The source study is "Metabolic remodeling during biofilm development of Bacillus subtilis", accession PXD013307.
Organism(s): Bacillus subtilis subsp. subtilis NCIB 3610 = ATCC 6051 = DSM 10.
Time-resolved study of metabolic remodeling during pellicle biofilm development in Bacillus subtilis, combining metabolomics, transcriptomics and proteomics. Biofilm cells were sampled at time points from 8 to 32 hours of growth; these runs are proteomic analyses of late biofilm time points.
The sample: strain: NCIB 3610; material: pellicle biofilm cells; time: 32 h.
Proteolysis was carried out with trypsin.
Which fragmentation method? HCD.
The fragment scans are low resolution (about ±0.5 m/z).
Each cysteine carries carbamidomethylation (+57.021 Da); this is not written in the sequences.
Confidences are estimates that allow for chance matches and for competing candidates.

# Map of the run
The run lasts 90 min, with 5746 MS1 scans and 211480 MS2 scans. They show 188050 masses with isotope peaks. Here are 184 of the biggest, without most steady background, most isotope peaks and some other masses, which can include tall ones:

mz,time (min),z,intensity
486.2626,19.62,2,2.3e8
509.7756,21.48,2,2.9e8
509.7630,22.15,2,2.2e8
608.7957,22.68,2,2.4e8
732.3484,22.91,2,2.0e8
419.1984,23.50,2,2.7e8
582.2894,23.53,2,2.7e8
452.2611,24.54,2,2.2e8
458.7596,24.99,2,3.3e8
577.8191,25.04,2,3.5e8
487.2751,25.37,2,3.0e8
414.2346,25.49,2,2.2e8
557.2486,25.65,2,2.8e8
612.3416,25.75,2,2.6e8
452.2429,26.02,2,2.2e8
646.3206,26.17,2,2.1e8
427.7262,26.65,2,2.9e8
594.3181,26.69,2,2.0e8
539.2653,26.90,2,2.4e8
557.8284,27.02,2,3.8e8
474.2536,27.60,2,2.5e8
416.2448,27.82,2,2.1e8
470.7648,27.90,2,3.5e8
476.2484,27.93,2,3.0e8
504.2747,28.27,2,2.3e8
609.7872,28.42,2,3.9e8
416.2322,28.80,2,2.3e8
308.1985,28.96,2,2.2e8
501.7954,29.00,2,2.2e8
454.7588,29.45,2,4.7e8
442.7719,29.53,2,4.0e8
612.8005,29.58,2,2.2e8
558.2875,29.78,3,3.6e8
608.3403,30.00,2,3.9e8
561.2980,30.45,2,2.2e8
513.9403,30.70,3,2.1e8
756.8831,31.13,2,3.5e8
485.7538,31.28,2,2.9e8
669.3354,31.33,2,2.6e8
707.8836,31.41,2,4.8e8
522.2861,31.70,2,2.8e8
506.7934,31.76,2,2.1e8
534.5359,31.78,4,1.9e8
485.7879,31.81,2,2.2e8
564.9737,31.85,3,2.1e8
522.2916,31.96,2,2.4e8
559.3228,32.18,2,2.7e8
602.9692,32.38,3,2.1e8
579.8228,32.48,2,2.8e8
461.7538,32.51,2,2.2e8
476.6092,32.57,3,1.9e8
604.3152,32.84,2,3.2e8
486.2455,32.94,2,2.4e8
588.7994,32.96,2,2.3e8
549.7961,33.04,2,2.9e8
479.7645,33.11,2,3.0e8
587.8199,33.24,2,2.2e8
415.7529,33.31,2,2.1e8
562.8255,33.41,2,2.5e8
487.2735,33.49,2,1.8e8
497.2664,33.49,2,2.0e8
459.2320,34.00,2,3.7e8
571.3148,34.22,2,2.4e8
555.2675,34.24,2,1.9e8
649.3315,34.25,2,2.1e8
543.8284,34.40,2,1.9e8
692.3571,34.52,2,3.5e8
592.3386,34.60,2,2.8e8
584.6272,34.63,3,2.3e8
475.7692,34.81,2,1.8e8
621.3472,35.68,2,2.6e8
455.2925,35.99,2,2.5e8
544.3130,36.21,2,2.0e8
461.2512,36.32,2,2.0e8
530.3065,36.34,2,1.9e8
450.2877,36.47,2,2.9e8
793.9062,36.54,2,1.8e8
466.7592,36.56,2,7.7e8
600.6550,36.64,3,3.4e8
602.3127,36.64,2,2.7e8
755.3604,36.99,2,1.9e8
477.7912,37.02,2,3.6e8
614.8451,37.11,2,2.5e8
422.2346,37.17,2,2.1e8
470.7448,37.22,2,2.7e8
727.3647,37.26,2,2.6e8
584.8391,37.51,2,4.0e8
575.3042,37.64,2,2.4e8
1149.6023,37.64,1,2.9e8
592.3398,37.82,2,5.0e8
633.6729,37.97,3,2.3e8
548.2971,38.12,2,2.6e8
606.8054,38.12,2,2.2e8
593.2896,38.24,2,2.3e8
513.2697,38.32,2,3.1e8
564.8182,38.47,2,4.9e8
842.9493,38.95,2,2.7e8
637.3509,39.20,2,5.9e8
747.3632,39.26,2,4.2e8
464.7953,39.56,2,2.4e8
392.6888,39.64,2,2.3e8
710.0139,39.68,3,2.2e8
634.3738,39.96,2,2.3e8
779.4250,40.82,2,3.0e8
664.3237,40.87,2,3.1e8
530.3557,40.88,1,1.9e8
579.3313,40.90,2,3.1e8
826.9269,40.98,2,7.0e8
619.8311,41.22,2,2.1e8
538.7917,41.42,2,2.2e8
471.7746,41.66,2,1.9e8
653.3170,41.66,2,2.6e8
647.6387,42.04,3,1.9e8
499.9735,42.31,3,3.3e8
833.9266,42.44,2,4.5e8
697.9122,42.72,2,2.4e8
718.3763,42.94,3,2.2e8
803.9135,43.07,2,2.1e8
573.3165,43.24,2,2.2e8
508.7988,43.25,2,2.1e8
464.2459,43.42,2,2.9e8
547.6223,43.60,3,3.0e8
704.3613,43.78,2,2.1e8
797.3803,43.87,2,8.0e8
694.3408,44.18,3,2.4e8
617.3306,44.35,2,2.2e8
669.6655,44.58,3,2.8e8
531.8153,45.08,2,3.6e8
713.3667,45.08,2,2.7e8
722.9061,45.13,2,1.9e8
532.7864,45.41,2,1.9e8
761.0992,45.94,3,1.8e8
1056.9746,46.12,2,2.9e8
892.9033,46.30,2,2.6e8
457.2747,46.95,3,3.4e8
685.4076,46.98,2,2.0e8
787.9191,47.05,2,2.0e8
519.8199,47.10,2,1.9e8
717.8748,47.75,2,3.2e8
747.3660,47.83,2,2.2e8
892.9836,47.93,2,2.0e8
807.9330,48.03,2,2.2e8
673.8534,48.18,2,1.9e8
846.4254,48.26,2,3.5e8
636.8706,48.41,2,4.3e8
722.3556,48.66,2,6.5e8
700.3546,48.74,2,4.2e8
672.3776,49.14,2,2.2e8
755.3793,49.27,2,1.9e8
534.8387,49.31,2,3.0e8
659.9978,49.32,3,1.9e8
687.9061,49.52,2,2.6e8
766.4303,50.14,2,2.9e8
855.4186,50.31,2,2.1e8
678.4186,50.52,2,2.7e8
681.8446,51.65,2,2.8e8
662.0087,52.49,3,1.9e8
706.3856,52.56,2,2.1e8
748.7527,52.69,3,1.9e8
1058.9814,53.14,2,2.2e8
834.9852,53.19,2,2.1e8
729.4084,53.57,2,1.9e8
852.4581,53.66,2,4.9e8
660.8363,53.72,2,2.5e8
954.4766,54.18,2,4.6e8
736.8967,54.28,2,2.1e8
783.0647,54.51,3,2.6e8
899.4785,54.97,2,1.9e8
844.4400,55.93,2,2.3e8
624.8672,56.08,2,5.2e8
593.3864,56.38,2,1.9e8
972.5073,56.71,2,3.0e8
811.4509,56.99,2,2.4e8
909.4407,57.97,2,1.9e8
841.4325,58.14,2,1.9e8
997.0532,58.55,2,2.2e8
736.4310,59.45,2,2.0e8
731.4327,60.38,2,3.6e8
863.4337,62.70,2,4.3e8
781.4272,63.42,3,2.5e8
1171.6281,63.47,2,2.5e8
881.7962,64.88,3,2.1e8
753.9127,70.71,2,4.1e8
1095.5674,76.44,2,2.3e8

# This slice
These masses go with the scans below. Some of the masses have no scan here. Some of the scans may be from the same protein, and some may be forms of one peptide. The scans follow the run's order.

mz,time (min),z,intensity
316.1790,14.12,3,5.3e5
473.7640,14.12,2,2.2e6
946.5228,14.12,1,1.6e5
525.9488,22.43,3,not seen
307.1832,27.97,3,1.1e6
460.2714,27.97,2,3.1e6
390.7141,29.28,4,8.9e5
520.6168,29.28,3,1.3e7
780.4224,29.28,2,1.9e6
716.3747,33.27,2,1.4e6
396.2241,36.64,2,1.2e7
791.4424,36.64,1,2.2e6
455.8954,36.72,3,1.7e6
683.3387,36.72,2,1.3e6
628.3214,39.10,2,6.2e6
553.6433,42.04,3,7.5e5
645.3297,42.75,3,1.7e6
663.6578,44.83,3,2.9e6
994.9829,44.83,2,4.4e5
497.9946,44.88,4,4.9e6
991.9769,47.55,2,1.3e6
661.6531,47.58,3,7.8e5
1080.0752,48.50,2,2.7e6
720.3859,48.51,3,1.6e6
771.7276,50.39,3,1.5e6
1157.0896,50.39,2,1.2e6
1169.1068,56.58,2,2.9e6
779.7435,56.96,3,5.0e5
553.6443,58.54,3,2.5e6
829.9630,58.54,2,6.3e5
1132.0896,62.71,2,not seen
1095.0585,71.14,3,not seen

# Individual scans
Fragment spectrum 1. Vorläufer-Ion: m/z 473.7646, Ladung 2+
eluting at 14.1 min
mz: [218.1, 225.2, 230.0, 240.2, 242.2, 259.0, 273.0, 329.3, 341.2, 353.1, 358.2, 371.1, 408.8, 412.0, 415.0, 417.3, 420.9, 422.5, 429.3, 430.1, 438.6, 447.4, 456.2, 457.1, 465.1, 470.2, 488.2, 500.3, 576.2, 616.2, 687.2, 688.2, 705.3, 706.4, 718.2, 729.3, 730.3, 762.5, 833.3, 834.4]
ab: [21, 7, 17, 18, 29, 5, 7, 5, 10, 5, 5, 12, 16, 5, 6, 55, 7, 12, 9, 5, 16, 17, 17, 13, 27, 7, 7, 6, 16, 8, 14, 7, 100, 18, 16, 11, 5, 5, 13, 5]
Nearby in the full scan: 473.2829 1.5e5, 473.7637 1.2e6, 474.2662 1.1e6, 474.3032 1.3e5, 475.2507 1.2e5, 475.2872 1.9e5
Leading candidate: LKEETQKA (0.99)
Assignments: 218.1 y2+; 225.2 b2-NH3+; 242.2 b2+; 329.3 y3-NH3+; 371.1 b3+; 417.3 y7++; 500.3 b4+; 576.2 y5+; 705.3 y6+; 706.4 y6+ iso1; 729.3 b6+; 730.3 b6+ iso1; 833.3 y7+; 834.4 y7+ iso1

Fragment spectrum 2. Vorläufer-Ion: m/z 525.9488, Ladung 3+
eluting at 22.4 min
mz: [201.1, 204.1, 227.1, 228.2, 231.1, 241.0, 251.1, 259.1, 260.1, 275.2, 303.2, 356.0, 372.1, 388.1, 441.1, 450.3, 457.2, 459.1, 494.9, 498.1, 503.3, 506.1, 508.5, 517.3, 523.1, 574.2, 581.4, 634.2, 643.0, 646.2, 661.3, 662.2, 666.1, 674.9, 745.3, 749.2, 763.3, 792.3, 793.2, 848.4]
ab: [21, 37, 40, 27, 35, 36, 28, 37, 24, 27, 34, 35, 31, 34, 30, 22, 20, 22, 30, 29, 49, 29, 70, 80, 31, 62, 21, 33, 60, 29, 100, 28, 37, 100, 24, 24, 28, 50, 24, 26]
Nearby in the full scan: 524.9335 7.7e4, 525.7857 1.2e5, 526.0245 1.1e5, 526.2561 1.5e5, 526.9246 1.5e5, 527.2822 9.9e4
Leading candidate: KVPEETM(ox)VEELKK (0.99)
Assignments: 259.1 y4++; 275.2 y2+; 388.1 y3+; 450.3 y11+++; 457.2 b8-NH3++ or b8-H2O++; 517.3 y4+; 646.2 y5+; 674.9 y11++; 745.3 y6+

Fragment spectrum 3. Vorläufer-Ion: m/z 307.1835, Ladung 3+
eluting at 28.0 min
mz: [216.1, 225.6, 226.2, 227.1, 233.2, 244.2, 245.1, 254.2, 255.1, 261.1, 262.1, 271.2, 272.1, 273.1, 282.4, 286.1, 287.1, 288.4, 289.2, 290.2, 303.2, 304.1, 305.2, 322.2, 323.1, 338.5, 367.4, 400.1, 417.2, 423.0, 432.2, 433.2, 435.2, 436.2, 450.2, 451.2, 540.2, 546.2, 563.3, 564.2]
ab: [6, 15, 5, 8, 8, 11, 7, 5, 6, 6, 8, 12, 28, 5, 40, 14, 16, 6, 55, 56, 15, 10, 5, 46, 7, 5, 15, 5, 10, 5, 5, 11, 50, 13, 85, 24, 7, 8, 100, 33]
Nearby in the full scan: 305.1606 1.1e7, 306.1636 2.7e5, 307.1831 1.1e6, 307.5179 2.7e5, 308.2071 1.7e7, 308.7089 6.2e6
Leading candidate: GEGLLFRK (0.99)
Assignments: 216.1 a3+; 225.6 y3++; 244.2 b3+; 282.4 y4++; 286.1 y2-NH3+; 303.2 y2+; 367.4 y6++; 433.2 y3-NH3+; 450.2 y3+; 451.2 y3+ iso1; 563.3 y4+; 564.2 y4+ iso1

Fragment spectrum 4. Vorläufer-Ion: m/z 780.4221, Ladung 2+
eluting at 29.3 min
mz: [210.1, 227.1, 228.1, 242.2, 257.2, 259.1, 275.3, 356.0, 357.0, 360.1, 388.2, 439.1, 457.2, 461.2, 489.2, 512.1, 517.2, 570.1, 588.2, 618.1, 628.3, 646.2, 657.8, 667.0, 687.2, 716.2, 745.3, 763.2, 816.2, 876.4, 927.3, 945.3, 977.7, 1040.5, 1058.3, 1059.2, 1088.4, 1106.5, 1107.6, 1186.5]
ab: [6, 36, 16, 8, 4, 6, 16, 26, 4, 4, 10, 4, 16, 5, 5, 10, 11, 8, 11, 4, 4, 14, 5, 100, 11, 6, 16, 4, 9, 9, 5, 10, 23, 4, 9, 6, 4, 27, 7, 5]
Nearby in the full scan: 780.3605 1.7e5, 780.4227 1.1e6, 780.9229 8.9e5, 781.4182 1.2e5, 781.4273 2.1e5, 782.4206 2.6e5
Against scan 2, this peptide measures about 15.99 Da lighter. Shared peaks include scan 2's y2+, y3+, y4+, y5+ and y6+. Moved by the same mass, divided by the ion's charge: that scan's y11++ to 667.0.
Leading candidate: KVPEETMVEELKK (0.99)
Assignments: 210.1 b2-H2O+; 257.2 y2-H2O+; 275.3 y2+; 388.2 y3+; 489.2 y8++; 517.2 y4+; 618.1 y10++; 628.3 y5-H2O+; 646.2 y5+; 657.8 y11-H2O++; 667.0 y11++; 716.2 y12++; 745.3 y6+; 876.4 y7+; 977.7 y8+; 1088.4 y9-H2O+; 1106.5 y9+; 1107.6 y9+ iso1

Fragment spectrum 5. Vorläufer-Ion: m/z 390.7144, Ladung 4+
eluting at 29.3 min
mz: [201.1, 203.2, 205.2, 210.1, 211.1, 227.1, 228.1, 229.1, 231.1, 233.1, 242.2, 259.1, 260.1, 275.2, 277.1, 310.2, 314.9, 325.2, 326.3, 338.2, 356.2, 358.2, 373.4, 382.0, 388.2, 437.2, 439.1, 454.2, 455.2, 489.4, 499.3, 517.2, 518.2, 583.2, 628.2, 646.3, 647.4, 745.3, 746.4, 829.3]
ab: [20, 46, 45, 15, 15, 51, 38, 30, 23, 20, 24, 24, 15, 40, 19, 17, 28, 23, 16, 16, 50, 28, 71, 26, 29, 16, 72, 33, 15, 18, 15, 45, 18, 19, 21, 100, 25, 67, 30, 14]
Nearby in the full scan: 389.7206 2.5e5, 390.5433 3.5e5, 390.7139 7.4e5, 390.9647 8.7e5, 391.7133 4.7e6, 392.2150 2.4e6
The same neutral mass as scan 4, in a different charge state and at about the same time. The peaks in common include scan 4's y2+, y3+, y4+, y5+, y6+ and y8++.
Leading candidate: KVPEETMVEELKK (0.99)
Assignments: 210.1 b2-H2O+; 211.1 b2-NH3+; 259.1 y4++; 275.2 y2+; 325.2 b3+; 373.4 y6++; 388.2 y3+; 437.2 b4-NH3+; 439.1 y7++; 454.2 b4+; 489.4 y8++; 499.3 y4-H2O+; 517.2 y4+; 518.2 y4+ iso1; 583.2 b5+; 646.3 y5+; 647.4 y5+ iso1; 745.3 y6+; 746.4 y6+ iso1

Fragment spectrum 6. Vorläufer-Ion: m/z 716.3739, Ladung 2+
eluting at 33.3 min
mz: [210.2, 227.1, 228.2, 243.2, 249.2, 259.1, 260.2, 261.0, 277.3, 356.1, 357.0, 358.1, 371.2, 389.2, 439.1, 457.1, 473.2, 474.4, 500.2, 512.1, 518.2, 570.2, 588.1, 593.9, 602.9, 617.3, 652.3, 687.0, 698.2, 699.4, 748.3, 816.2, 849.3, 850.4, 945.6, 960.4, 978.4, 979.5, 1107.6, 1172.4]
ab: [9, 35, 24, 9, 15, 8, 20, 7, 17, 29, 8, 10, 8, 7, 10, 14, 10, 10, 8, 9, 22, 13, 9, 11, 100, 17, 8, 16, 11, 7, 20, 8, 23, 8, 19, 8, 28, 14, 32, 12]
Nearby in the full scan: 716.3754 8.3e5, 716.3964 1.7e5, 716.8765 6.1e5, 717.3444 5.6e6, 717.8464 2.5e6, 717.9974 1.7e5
Relative to scan 5, the neutral mass is about 128.10 Da lighter. Moved by the same mass: scan 5's y3+ to 260.2 (y2+ here), y4+ to 389.2 (y3+ here), y5+ to 518.2 (y4+ here), y6+ to 617.3 (y5+ here).
Leading candidate: KVPEETMVEELK (0.99)
Assignments: 210.2 b2-H2O+; 243.2 y2-NH3+; 260.2 y2+; 371.2 y3-H2O+; 389.2 y3+; 500.2 y4-H2O+; 518.2 y4+; 593.9 y10-H2O++; 602.9 y10++; 617.3 y5+; 652.3 y11++; 748.3 y6+; 849.3 y7+; 850.4 y7+ iso1; 960.4 y8-H2O+; 978.4 y8+; 979.5 y8+ iso1; 1107.6 y9+; 1172.4 b10+

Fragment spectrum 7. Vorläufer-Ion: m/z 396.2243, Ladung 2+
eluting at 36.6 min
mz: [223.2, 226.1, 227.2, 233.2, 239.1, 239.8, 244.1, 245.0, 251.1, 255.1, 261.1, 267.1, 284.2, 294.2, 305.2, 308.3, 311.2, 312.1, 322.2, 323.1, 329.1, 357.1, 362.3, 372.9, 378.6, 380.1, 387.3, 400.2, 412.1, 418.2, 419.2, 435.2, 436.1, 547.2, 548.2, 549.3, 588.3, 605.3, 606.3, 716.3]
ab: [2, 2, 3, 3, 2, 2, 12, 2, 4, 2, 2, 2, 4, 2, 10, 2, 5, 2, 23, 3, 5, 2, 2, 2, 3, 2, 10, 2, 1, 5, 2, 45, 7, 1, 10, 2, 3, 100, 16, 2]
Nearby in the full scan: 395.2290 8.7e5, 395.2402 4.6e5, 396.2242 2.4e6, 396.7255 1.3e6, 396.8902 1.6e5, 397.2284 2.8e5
Compared with scan 3, this peptide measures about 128.09 Da lighter. Shared peaks include scan 3's b3+. Moved by the same mass: scan 3's y3+ to 322.2 (y2+ here), y4+ to 435.2 (y3+ here).
Leading candidate: GEGLLFR (0.98)
Assignments: 226.1 b3-H2O+; 244.1 b3+; 305.2 y2-NH3+; 322.2 y2+; 329.1 a4+; 357.1 b4+; 387.3 parent-H2O++; 418.2 y3-NH3+; 435.2 y3+; 436.1 y3+ iso1; 548.2 y4+; 549.3 y4+ iso1; 588.3 y5-NH3+; 605.3 y5+; 606.3 y5+ iso1; 716.3 y6-H2O+

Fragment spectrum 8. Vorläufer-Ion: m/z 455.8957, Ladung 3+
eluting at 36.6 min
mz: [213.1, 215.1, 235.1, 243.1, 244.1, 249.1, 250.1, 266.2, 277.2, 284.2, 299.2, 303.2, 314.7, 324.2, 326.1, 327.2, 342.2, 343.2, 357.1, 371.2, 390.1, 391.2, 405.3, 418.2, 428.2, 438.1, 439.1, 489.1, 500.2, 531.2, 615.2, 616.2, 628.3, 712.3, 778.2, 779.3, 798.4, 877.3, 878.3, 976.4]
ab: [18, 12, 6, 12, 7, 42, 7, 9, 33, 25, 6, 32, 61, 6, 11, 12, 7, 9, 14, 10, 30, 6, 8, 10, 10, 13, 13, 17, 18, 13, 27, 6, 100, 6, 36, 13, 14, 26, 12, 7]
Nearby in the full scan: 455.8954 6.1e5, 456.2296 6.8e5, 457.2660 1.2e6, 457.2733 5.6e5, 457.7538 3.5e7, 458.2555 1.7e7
Leading candidate: FELVVYDSEHK (0.99)
Assignments: 249.1 a2+; 266.2 y2-H2O+; 277.2 b2+; 284.2 y2+; 299.2 y5-H2O++; 326.1 y8+++; 390.1 b3+ or y6++; 489.1 b4+ or y8++; 500.2 y4+; 615.2 y5+; 616.2 y5+ iso1; 778.2 y6+; 779.3 y6+ iso1; 877.3 y7+; 878.3 y7+ iso1; 976.4 y8+

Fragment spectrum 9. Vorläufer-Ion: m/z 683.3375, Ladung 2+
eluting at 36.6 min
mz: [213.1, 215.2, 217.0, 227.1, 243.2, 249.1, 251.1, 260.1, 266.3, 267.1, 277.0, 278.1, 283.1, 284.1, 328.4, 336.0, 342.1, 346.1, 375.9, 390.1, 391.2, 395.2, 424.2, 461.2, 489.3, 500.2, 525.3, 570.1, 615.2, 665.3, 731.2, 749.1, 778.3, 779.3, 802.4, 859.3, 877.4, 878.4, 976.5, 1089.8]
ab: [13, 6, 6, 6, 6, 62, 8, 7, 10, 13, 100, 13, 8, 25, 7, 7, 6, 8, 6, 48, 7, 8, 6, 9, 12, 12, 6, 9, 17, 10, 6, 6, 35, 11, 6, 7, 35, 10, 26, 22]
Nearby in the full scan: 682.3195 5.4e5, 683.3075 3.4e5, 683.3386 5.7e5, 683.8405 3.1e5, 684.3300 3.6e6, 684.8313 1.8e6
The same neutral mass as scan 8, in a different charge state and at about the same time. Recurring here: that scan's b2+, y2+, y4+, y5+, y6+, y7+ and y8+.
Leading candidate: FELVVYDSEHK (0.99)
Assignments: 249.1 a2+; 260.1 b2-NH3+; 267.1 y2-NH3+; 277.0 b2+; 284.1 y2+; 390.1 b3+; 391.2 b3+ iso1; 395.2 y3-H2O+; 461.2 a4+; 489.3 b4+; 500.2 y4+; 615.2 y5+; 778.3 y6+; 779.3 y6+ iso1; 859.3 y7-H2O+; 877.4 y7+; 878.4 y7+ iso1; 976.5 y8+

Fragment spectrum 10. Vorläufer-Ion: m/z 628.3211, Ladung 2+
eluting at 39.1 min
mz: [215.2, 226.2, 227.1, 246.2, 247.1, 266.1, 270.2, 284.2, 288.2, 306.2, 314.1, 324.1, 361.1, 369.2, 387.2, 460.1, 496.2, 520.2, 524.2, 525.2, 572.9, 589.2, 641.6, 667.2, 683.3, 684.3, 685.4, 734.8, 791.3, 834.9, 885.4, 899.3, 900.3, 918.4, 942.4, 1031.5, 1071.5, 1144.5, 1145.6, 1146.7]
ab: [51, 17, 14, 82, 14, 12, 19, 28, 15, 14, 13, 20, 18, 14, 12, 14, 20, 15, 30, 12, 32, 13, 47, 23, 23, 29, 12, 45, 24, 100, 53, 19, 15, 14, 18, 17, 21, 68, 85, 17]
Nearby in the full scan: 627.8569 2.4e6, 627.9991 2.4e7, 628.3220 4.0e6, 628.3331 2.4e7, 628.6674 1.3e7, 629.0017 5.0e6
Leading candidate: AIEFQFSTGQK (0.90)
Assignments: 314.1 b3+; 520.2 y5+; 589.2 b5+; 667.2 y6+; 942.4 y8+; 1071.5 y9+

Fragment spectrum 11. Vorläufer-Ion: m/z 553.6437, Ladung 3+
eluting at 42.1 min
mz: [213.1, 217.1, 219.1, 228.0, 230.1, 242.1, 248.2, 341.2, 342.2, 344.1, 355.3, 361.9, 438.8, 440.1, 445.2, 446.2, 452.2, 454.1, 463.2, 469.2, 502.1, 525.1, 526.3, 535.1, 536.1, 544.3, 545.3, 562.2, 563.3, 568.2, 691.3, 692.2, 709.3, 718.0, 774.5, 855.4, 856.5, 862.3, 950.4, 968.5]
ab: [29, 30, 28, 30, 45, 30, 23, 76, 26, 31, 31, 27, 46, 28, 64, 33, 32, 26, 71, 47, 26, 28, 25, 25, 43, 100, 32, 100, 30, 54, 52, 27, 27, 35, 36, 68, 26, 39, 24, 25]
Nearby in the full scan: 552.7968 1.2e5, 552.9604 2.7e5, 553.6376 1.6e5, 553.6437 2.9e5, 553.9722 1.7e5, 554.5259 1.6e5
Leading candidate: ISIPLVVDIHFDYK (0.90)
Assignments: 213.1 y3++; 355.3 y5++; 361.9 b7++; 469.2 y7++; 544.3 b10++; 568.2 y9++; 709.3 y5+; 950.4 b9+

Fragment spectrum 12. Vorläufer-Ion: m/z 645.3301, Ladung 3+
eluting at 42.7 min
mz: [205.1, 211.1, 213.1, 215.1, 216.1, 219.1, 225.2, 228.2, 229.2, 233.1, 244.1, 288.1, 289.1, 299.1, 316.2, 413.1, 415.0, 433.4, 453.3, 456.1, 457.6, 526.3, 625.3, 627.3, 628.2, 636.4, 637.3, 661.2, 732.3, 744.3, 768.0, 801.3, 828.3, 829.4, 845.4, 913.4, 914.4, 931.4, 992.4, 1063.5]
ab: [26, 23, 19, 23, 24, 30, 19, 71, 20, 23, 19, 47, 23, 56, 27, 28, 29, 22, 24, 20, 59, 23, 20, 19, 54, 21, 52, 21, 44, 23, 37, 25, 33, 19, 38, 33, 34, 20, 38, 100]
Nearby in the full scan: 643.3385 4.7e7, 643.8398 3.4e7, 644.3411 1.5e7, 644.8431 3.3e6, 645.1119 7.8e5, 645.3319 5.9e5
Leading candidate: none found

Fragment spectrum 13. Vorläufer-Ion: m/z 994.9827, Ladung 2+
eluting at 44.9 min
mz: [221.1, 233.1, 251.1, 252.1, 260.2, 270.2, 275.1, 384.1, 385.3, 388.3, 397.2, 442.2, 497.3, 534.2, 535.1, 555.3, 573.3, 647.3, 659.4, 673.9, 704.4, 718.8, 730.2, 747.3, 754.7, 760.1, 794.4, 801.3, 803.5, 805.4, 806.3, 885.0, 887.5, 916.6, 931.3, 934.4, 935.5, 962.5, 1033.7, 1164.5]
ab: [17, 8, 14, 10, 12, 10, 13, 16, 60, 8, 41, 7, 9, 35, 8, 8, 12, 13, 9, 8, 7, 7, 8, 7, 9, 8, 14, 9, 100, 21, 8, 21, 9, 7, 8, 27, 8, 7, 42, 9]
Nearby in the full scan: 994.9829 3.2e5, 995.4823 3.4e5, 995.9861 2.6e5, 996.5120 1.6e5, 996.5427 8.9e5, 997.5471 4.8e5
Leading candidate: YGYPTADGMVESALHHIK (0.99)
Assignments: 221.1 b2+; 260.2 y2+; 384.1 b3+; 397.2 y3+; 534.2 y4+; 535.1 y4+ iso1; 647.3 y5+; 704.4 y13++; 754.7 y14++; 794.4 y15-H2O++; 803.5 y15++; 805.4 y7+; 806.3 y7+ iso1; 885.0 y16++; 916.6 y8-H2O+; 934.4 y8+; 935.5 y8+ iso1; 1033.7 y9+; 1164.5 y10+

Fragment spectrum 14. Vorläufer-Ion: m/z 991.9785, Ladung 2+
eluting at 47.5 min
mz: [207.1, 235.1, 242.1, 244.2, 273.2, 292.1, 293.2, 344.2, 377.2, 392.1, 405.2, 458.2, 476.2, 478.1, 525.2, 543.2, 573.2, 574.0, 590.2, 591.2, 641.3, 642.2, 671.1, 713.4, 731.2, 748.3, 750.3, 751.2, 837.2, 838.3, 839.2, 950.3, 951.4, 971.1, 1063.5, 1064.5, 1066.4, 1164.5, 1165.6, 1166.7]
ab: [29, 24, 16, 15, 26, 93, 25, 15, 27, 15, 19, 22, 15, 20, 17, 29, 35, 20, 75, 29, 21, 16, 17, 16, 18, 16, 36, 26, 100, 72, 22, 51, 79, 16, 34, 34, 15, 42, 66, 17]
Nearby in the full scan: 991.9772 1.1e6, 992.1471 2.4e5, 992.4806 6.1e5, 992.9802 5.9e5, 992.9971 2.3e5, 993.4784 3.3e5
Leading candidate: SFGLASNAATLISCPTCGR (0.99)
Assignments: 207.1 a2+; 235.1 b2+; 292.1 b3+; 377.2 a4+; 392.1 y3+; 405.2 b4+; 458.2 b5-H2O+; 476.2 b5+ or y4-NH3+; 573.2 y5-NH3+; 590.2 y5+; 591.2 y5+ iso1; 731.2 b8-NH3+; 748.3 b8+; 750.3 y6+; 837.2 y7+; 950.3 y8+; 1063.5 y9+; 1164.5 y10+

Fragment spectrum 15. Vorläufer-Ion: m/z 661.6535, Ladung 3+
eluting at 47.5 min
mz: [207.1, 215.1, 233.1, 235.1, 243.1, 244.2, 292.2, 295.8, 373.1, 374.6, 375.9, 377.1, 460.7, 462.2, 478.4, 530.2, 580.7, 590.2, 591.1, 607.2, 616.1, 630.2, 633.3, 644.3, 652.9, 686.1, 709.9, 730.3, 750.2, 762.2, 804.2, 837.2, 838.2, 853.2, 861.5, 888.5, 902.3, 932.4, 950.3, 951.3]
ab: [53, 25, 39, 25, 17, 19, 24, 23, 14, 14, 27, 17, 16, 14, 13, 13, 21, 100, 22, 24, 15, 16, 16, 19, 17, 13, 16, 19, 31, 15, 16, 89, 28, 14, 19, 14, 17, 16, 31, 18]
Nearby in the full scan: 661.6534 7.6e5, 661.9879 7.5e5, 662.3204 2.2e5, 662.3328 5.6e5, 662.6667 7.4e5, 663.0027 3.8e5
The same neutral mass as scan 14, in a different charge state and at about the same time. Shared peaks include that scan's b2+, y5+, y6+, y7+ and y8+.
Leading candidate: SFGLASNAATLISCPTCGR (0.90)
Assignments: 207.1 a2+; 215.1 y2-NH3+; 235.1 b2+; 460.7 b10++; 590.2 y5+; 591.1 y5+ iso1; 730.3 b8-H2O+; 750.2 y6+; 837.2 y7+; 838.2 y7+ iso1; 932.4 y8-H2O+; 950.3 y8+; 951.3 y8+ iso1

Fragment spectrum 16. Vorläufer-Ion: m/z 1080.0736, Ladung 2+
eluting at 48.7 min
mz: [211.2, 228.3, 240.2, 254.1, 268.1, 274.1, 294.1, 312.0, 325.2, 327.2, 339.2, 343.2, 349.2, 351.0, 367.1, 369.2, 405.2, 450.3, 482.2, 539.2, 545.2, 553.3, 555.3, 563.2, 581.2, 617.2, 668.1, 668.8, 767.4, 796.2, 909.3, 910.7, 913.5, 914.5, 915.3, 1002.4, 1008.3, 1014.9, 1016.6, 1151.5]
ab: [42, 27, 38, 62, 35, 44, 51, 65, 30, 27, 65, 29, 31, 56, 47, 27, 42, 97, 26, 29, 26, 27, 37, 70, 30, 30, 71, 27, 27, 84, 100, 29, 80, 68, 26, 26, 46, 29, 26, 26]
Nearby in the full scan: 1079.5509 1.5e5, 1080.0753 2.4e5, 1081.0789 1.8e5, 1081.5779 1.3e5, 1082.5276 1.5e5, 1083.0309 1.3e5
Leading candidate: VGPLTIGGNNEVVIQSMTTTK (0.99)
Assignments: 254.1 b3+; 349.2 y3+; 367.1 b4+; 450.3 y4+; 545.2 y10-H2O++; 553.3 a6+; 581.2 y5+ or b6+; 668.1 y6+; 796.2 y7+; 909.3 y8+; 1002.4 y19++; 1008.3 y9+; 1151.5 b12+

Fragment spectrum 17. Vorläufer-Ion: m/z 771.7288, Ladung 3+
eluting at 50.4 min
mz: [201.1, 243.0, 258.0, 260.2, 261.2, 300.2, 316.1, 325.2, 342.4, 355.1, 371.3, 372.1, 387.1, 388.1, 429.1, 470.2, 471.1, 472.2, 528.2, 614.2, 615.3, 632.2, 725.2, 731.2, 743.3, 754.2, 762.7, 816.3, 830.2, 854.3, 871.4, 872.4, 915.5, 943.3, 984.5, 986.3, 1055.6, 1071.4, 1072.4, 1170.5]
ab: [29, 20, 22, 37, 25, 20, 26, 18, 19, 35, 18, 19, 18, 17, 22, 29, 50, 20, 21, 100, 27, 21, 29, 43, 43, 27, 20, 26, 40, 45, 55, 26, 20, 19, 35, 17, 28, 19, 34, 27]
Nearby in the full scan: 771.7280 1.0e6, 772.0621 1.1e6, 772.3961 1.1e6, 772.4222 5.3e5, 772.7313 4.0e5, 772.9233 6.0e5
Leading candidate: MENQEVVLSIDAIQEPEQIK (0.99)
Assignments: 243.0 b2-H2O+ or y2-NH3+; 260.2 y2+; 372.1 y6++; 528.2 y9++; 614.2 y5+; 615.3 y5+ iso1; 632.2 b5+; 725.2 y6-H2O+; 731.2 b6+; 743.3 y6+; 830.2 b7+; 854.3 y7-NH3+; 871.4 y7+; 872.4 y7+ iso1; 943.3 b8+; 984.5 y8+; 1055.6 y9+; 1170.5 y10+

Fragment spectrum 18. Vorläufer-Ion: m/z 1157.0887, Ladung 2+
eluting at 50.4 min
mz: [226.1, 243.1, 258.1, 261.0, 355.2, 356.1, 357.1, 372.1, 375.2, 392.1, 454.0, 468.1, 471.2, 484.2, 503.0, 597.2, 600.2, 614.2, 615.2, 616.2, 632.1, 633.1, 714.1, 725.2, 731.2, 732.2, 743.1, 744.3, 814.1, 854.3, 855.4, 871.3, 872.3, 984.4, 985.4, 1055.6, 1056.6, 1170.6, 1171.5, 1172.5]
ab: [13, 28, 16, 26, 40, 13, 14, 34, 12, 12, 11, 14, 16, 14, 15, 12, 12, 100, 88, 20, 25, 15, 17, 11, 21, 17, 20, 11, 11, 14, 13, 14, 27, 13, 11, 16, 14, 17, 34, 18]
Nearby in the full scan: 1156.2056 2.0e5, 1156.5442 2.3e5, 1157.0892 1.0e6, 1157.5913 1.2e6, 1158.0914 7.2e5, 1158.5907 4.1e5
The same neutral mass as scan 17, at another charge and at about the same time. Shared peaks include that scan's b5+, b6+, y5+, y6+, y7+, y8+, y9+ and y10+.
Leading candidate: MENQEVVLSIDAIQEPEQIK (0.99)
Assignments: 243.1 b2-H2O+ or y2-NH3+; 261.0 b2+; 357.1 b3-H2O+; 375.2 b3+; 503.0 b4+; 597.2 y5-NH3+; 614.2 y5+; 632.1 b5+; 714.1 b6-NH3+; 731.2 b6+; 743.1 y6+; 854.3 y7-NH3+; 871.3 y7+; 984.4 y8+; 1055.6 y9+; 1170.6 y10+

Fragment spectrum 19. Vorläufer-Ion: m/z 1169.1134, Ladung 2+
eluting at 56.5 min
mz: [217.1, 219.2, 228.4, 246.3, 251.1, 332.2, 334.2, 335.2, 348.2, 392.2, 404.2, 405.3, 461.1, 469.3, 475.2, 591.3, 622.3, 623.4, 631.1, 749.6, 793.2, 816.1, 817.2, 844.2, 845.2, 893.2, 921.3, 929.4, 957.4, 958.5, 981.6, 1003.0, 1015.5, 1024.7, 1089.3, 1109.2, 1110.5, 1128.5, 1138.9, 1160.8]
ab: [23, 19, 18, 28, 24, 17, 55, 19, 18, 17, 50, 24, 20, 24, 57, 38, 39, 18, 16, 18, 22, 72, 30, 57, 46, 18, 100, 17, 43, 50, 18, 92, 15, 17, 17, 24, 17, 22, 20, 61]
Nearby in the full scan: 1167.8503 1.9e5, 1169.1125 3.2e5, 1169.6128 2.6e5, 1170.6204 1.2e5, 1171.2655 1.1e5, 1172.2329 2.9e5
Leading candidate: AFDYPLHLGITESGTLFAGTVK (0.99)
Assignments: 219.2 b2+; 246.3 y2+; 334.2 b3+; 404.2 y4+; 469.3 a4+; 475.2 y5+; 622.3 y6+; 623.4 y6+ iso1; 816.1 y16++; 844.2 b7+; 893.2 y9+; 921.3 y18++; 929.4 a8+; 957.4 b8+; 1003.0 y19++

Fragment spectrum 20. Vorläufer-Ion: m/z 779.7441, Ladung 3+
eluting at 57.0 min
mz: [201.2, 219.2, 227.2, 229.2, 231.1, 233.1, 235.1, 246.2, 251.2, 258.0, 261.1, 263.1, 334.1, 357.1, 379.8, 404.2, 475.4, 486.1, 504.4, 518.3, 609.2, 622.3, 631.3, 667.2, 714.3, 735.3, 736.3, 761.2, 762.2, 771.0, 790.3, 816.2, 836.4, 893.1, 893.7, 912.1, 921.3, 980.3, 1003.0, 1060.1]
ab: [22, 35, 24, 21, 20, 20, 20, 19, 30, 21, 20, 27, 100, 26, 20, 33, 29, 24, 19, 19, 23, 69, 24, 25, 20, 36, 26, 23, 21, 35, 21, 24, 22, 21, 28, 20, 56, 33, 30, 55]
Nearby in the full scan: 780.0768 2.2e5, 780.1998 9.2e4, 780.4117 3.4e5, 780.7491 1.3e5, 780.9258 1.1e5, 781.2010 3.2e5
Same neutral mass as scan 19, in a different charge state and at about the same time. Recurring here: that scan's y2+, y4+, y5+, y6+, y9+, y16++, y18++ and y19++.
Leading candidate: AFDYPLHLGITESGTLFAGTVK (0.99)
Assignments: 219.2 b2+; 246.2 y2+; 334.1 b3+; 404.2 y4+; 475.4 y5+; 622.3 y6+; 735.3 y7+; 816.2 y16++; 836.4 y8+; 893.7 y9+; 912.1 y18-H2O++; 921.3 y18++; 980.3 y10+; 1003.0 y19++; 1060.1 y20++

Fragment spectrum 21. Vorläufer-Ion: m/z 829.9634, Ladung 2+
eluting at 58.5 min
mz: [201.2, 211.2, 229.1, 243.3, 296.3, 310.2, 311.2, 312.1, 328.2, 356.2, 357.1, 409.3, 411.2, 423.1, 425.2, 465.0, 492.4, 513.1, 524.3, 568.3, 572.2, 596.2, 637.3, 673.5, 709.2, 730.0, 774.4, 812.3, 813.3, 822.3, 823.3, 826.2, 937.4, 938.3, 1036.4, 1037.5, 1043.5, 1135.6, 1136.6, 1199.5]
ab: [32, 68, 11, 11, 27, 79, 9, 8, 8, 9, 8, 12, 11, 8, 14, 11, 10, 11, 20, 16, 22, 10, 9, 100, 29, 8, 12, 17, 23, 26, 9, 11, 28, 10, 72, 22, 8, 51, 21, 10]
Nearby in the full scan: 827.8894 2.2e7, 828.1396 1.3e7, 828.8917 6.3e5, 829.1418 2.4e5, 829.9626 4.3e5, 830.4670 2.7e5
Leading candidate: ISIPLVVDIHFDYK (0.99)
Assignments: 201.2 b2+; 296.3 b3-H2O+; 310.2 y2+; 411.2 b4+; 425.2 y3+; 524.3 b5+; 568.3 y9++; 572.2 y4+; 673.5 y11++; 709.2 y5+; 730.0 y12++; 822.3 y6+; 823.3 y6+ iso1; 937.4 y7+; 938.3 y7+ iso1; 1036.4 y8+; 1037.5 y8+ iso1; 1135.6 y9+; 1136.6 y9+ iso1

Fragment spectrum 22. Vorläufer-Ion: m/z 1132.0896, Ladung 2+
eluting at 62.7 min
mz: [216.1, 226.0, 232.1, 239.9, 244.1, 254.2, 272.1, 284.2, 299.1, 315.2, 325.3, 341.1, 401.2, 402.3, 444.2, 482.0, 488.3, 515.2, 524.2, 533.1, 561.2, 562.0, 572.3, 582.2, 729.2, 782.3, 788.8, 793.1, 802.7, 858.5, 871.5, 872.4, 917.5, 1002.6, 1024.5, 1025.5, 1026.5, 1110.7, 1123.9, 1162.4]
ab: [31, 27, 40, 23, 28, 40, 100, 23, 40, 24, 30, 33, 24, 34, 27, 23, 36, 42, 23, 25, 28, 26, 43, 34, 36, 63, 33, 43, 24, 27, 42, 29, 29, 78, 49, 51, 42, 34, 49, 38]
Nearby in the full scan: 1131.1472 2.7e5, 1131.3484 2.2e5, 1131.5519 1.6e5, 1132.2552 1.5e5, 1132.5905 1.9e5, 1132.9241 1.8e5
Leading candidate: not identified

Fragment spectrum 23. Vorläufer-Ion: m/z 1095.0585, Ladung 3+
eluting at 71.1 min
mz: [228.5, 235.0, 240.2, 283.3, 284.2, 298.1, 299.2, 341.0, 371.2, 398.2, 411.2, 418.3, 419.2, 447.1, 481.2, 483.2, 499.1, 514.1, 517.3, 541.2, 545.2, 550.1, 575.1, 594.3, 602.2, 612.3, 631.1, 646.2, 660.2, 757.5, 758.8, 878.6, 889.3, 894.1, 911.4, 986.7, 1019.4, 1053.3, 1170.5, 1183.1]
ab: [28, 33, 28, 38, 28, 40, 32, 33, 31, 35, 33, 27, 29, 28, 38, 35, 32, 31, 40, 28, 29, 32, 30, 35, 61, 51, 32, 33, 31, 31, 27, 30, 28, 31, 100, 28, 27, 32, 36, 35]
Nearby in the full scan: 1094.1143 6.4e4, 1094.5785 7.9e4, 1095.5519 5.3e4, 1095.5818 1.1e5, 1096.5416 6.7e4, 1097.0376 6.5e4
Leading candidate: not identified

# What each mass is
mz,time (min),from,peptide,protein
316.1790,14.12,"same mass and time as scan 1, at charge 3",LKEETQKA,ispG
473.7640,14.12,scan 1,LKEETQKA,ispG
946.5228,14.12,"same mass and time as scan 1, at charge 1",LKEETQKA,ispG
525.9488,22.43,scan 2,KVPEETM(ox)VEELKK,ispG
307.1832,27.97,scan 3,GEGLLFRK,ispG
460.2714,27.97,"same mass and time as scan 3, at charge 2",GEGLLFRK,ispG
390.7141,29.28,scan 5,KVPEETMVEELKK,ispG
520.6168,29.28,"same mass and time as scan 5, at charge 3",KVPEETMVEELKK,ispG
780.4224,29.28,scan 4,KVPEETMVEELKK,ispG
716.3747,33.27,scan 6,KVPEETMVEELK,ispG
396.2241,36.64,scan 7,GEGLLFR,ispG
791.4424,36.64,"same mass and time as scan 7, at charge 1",GEGLLFR,ispG
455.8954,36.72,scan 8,FELVVYDSEHK,ipi
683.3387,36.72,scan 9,FELVVYDSEHK,ipi
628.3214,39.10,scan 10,AIEFQFSTGQK,ipi
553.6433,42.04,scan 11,ISIPLVVDIHFDYK,ispG
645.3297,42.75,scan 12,unlabelled,-
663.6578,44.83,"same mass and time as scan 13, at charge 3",YGYPTADGMVESALHHIK,ispG
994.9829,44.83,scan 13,YGYPTADGMVESALHHIK,ispG
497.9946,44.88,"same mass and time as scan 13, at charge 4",YGYPTADGMVESALHHIK,ispG
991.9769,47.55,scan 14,SFGLASNAATLISCPTCGR,ispG
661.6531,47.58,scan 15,SFGLASNAATLISCPTCGR,ispG
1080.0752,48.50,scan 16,VGPLTIGGNNEVVIQSMTTTK,ispG
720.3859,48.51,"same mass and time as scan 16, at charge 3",VGPLTIGGNNEVVIQSMTTTK,ispG
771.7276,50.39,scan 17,MENQEVVLSIDAIQEPEQIK,ipi
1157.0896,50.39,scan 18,MENQEVVLSIDAIQEPEQIK,ipi
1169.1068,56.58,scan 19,AFDYPLHLGITESGTLFAGTVK,ispG
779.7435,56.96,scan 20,AFDYPLHLGITESGTLFAGTVK,ispG
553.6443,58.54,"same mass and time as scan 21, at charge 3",ISIPLVVDIHFDYK,ispG
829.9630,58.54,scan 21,ISIPLVVDIHFDYK,ispG
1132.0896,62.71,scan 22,unlabelled,-
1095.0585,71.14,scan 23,unlabelled,-

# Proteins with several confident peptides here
- Scans 1, 2, 3, 4, 5, 6, 7, 11, 13, 14, 15, 16, 19, 20 and 21: 10 peptides of 4-hydroxy-3-methylbut-2-en-1-yl diphosphate synthase (flavodoxin) (ispG, P54482). These scans cover residues 17-37, 79-92, 149-166, 198-219, 257-275, 325-332, 338-350 and 370-377 of its 377 residues.
- Scans 8, 9, 10, 17 and 18: 3 peptides of Intracellular proteinase inhibitor (ipi, P39804). These scans cover residues 1-20 and 32-53 of its 119 residues.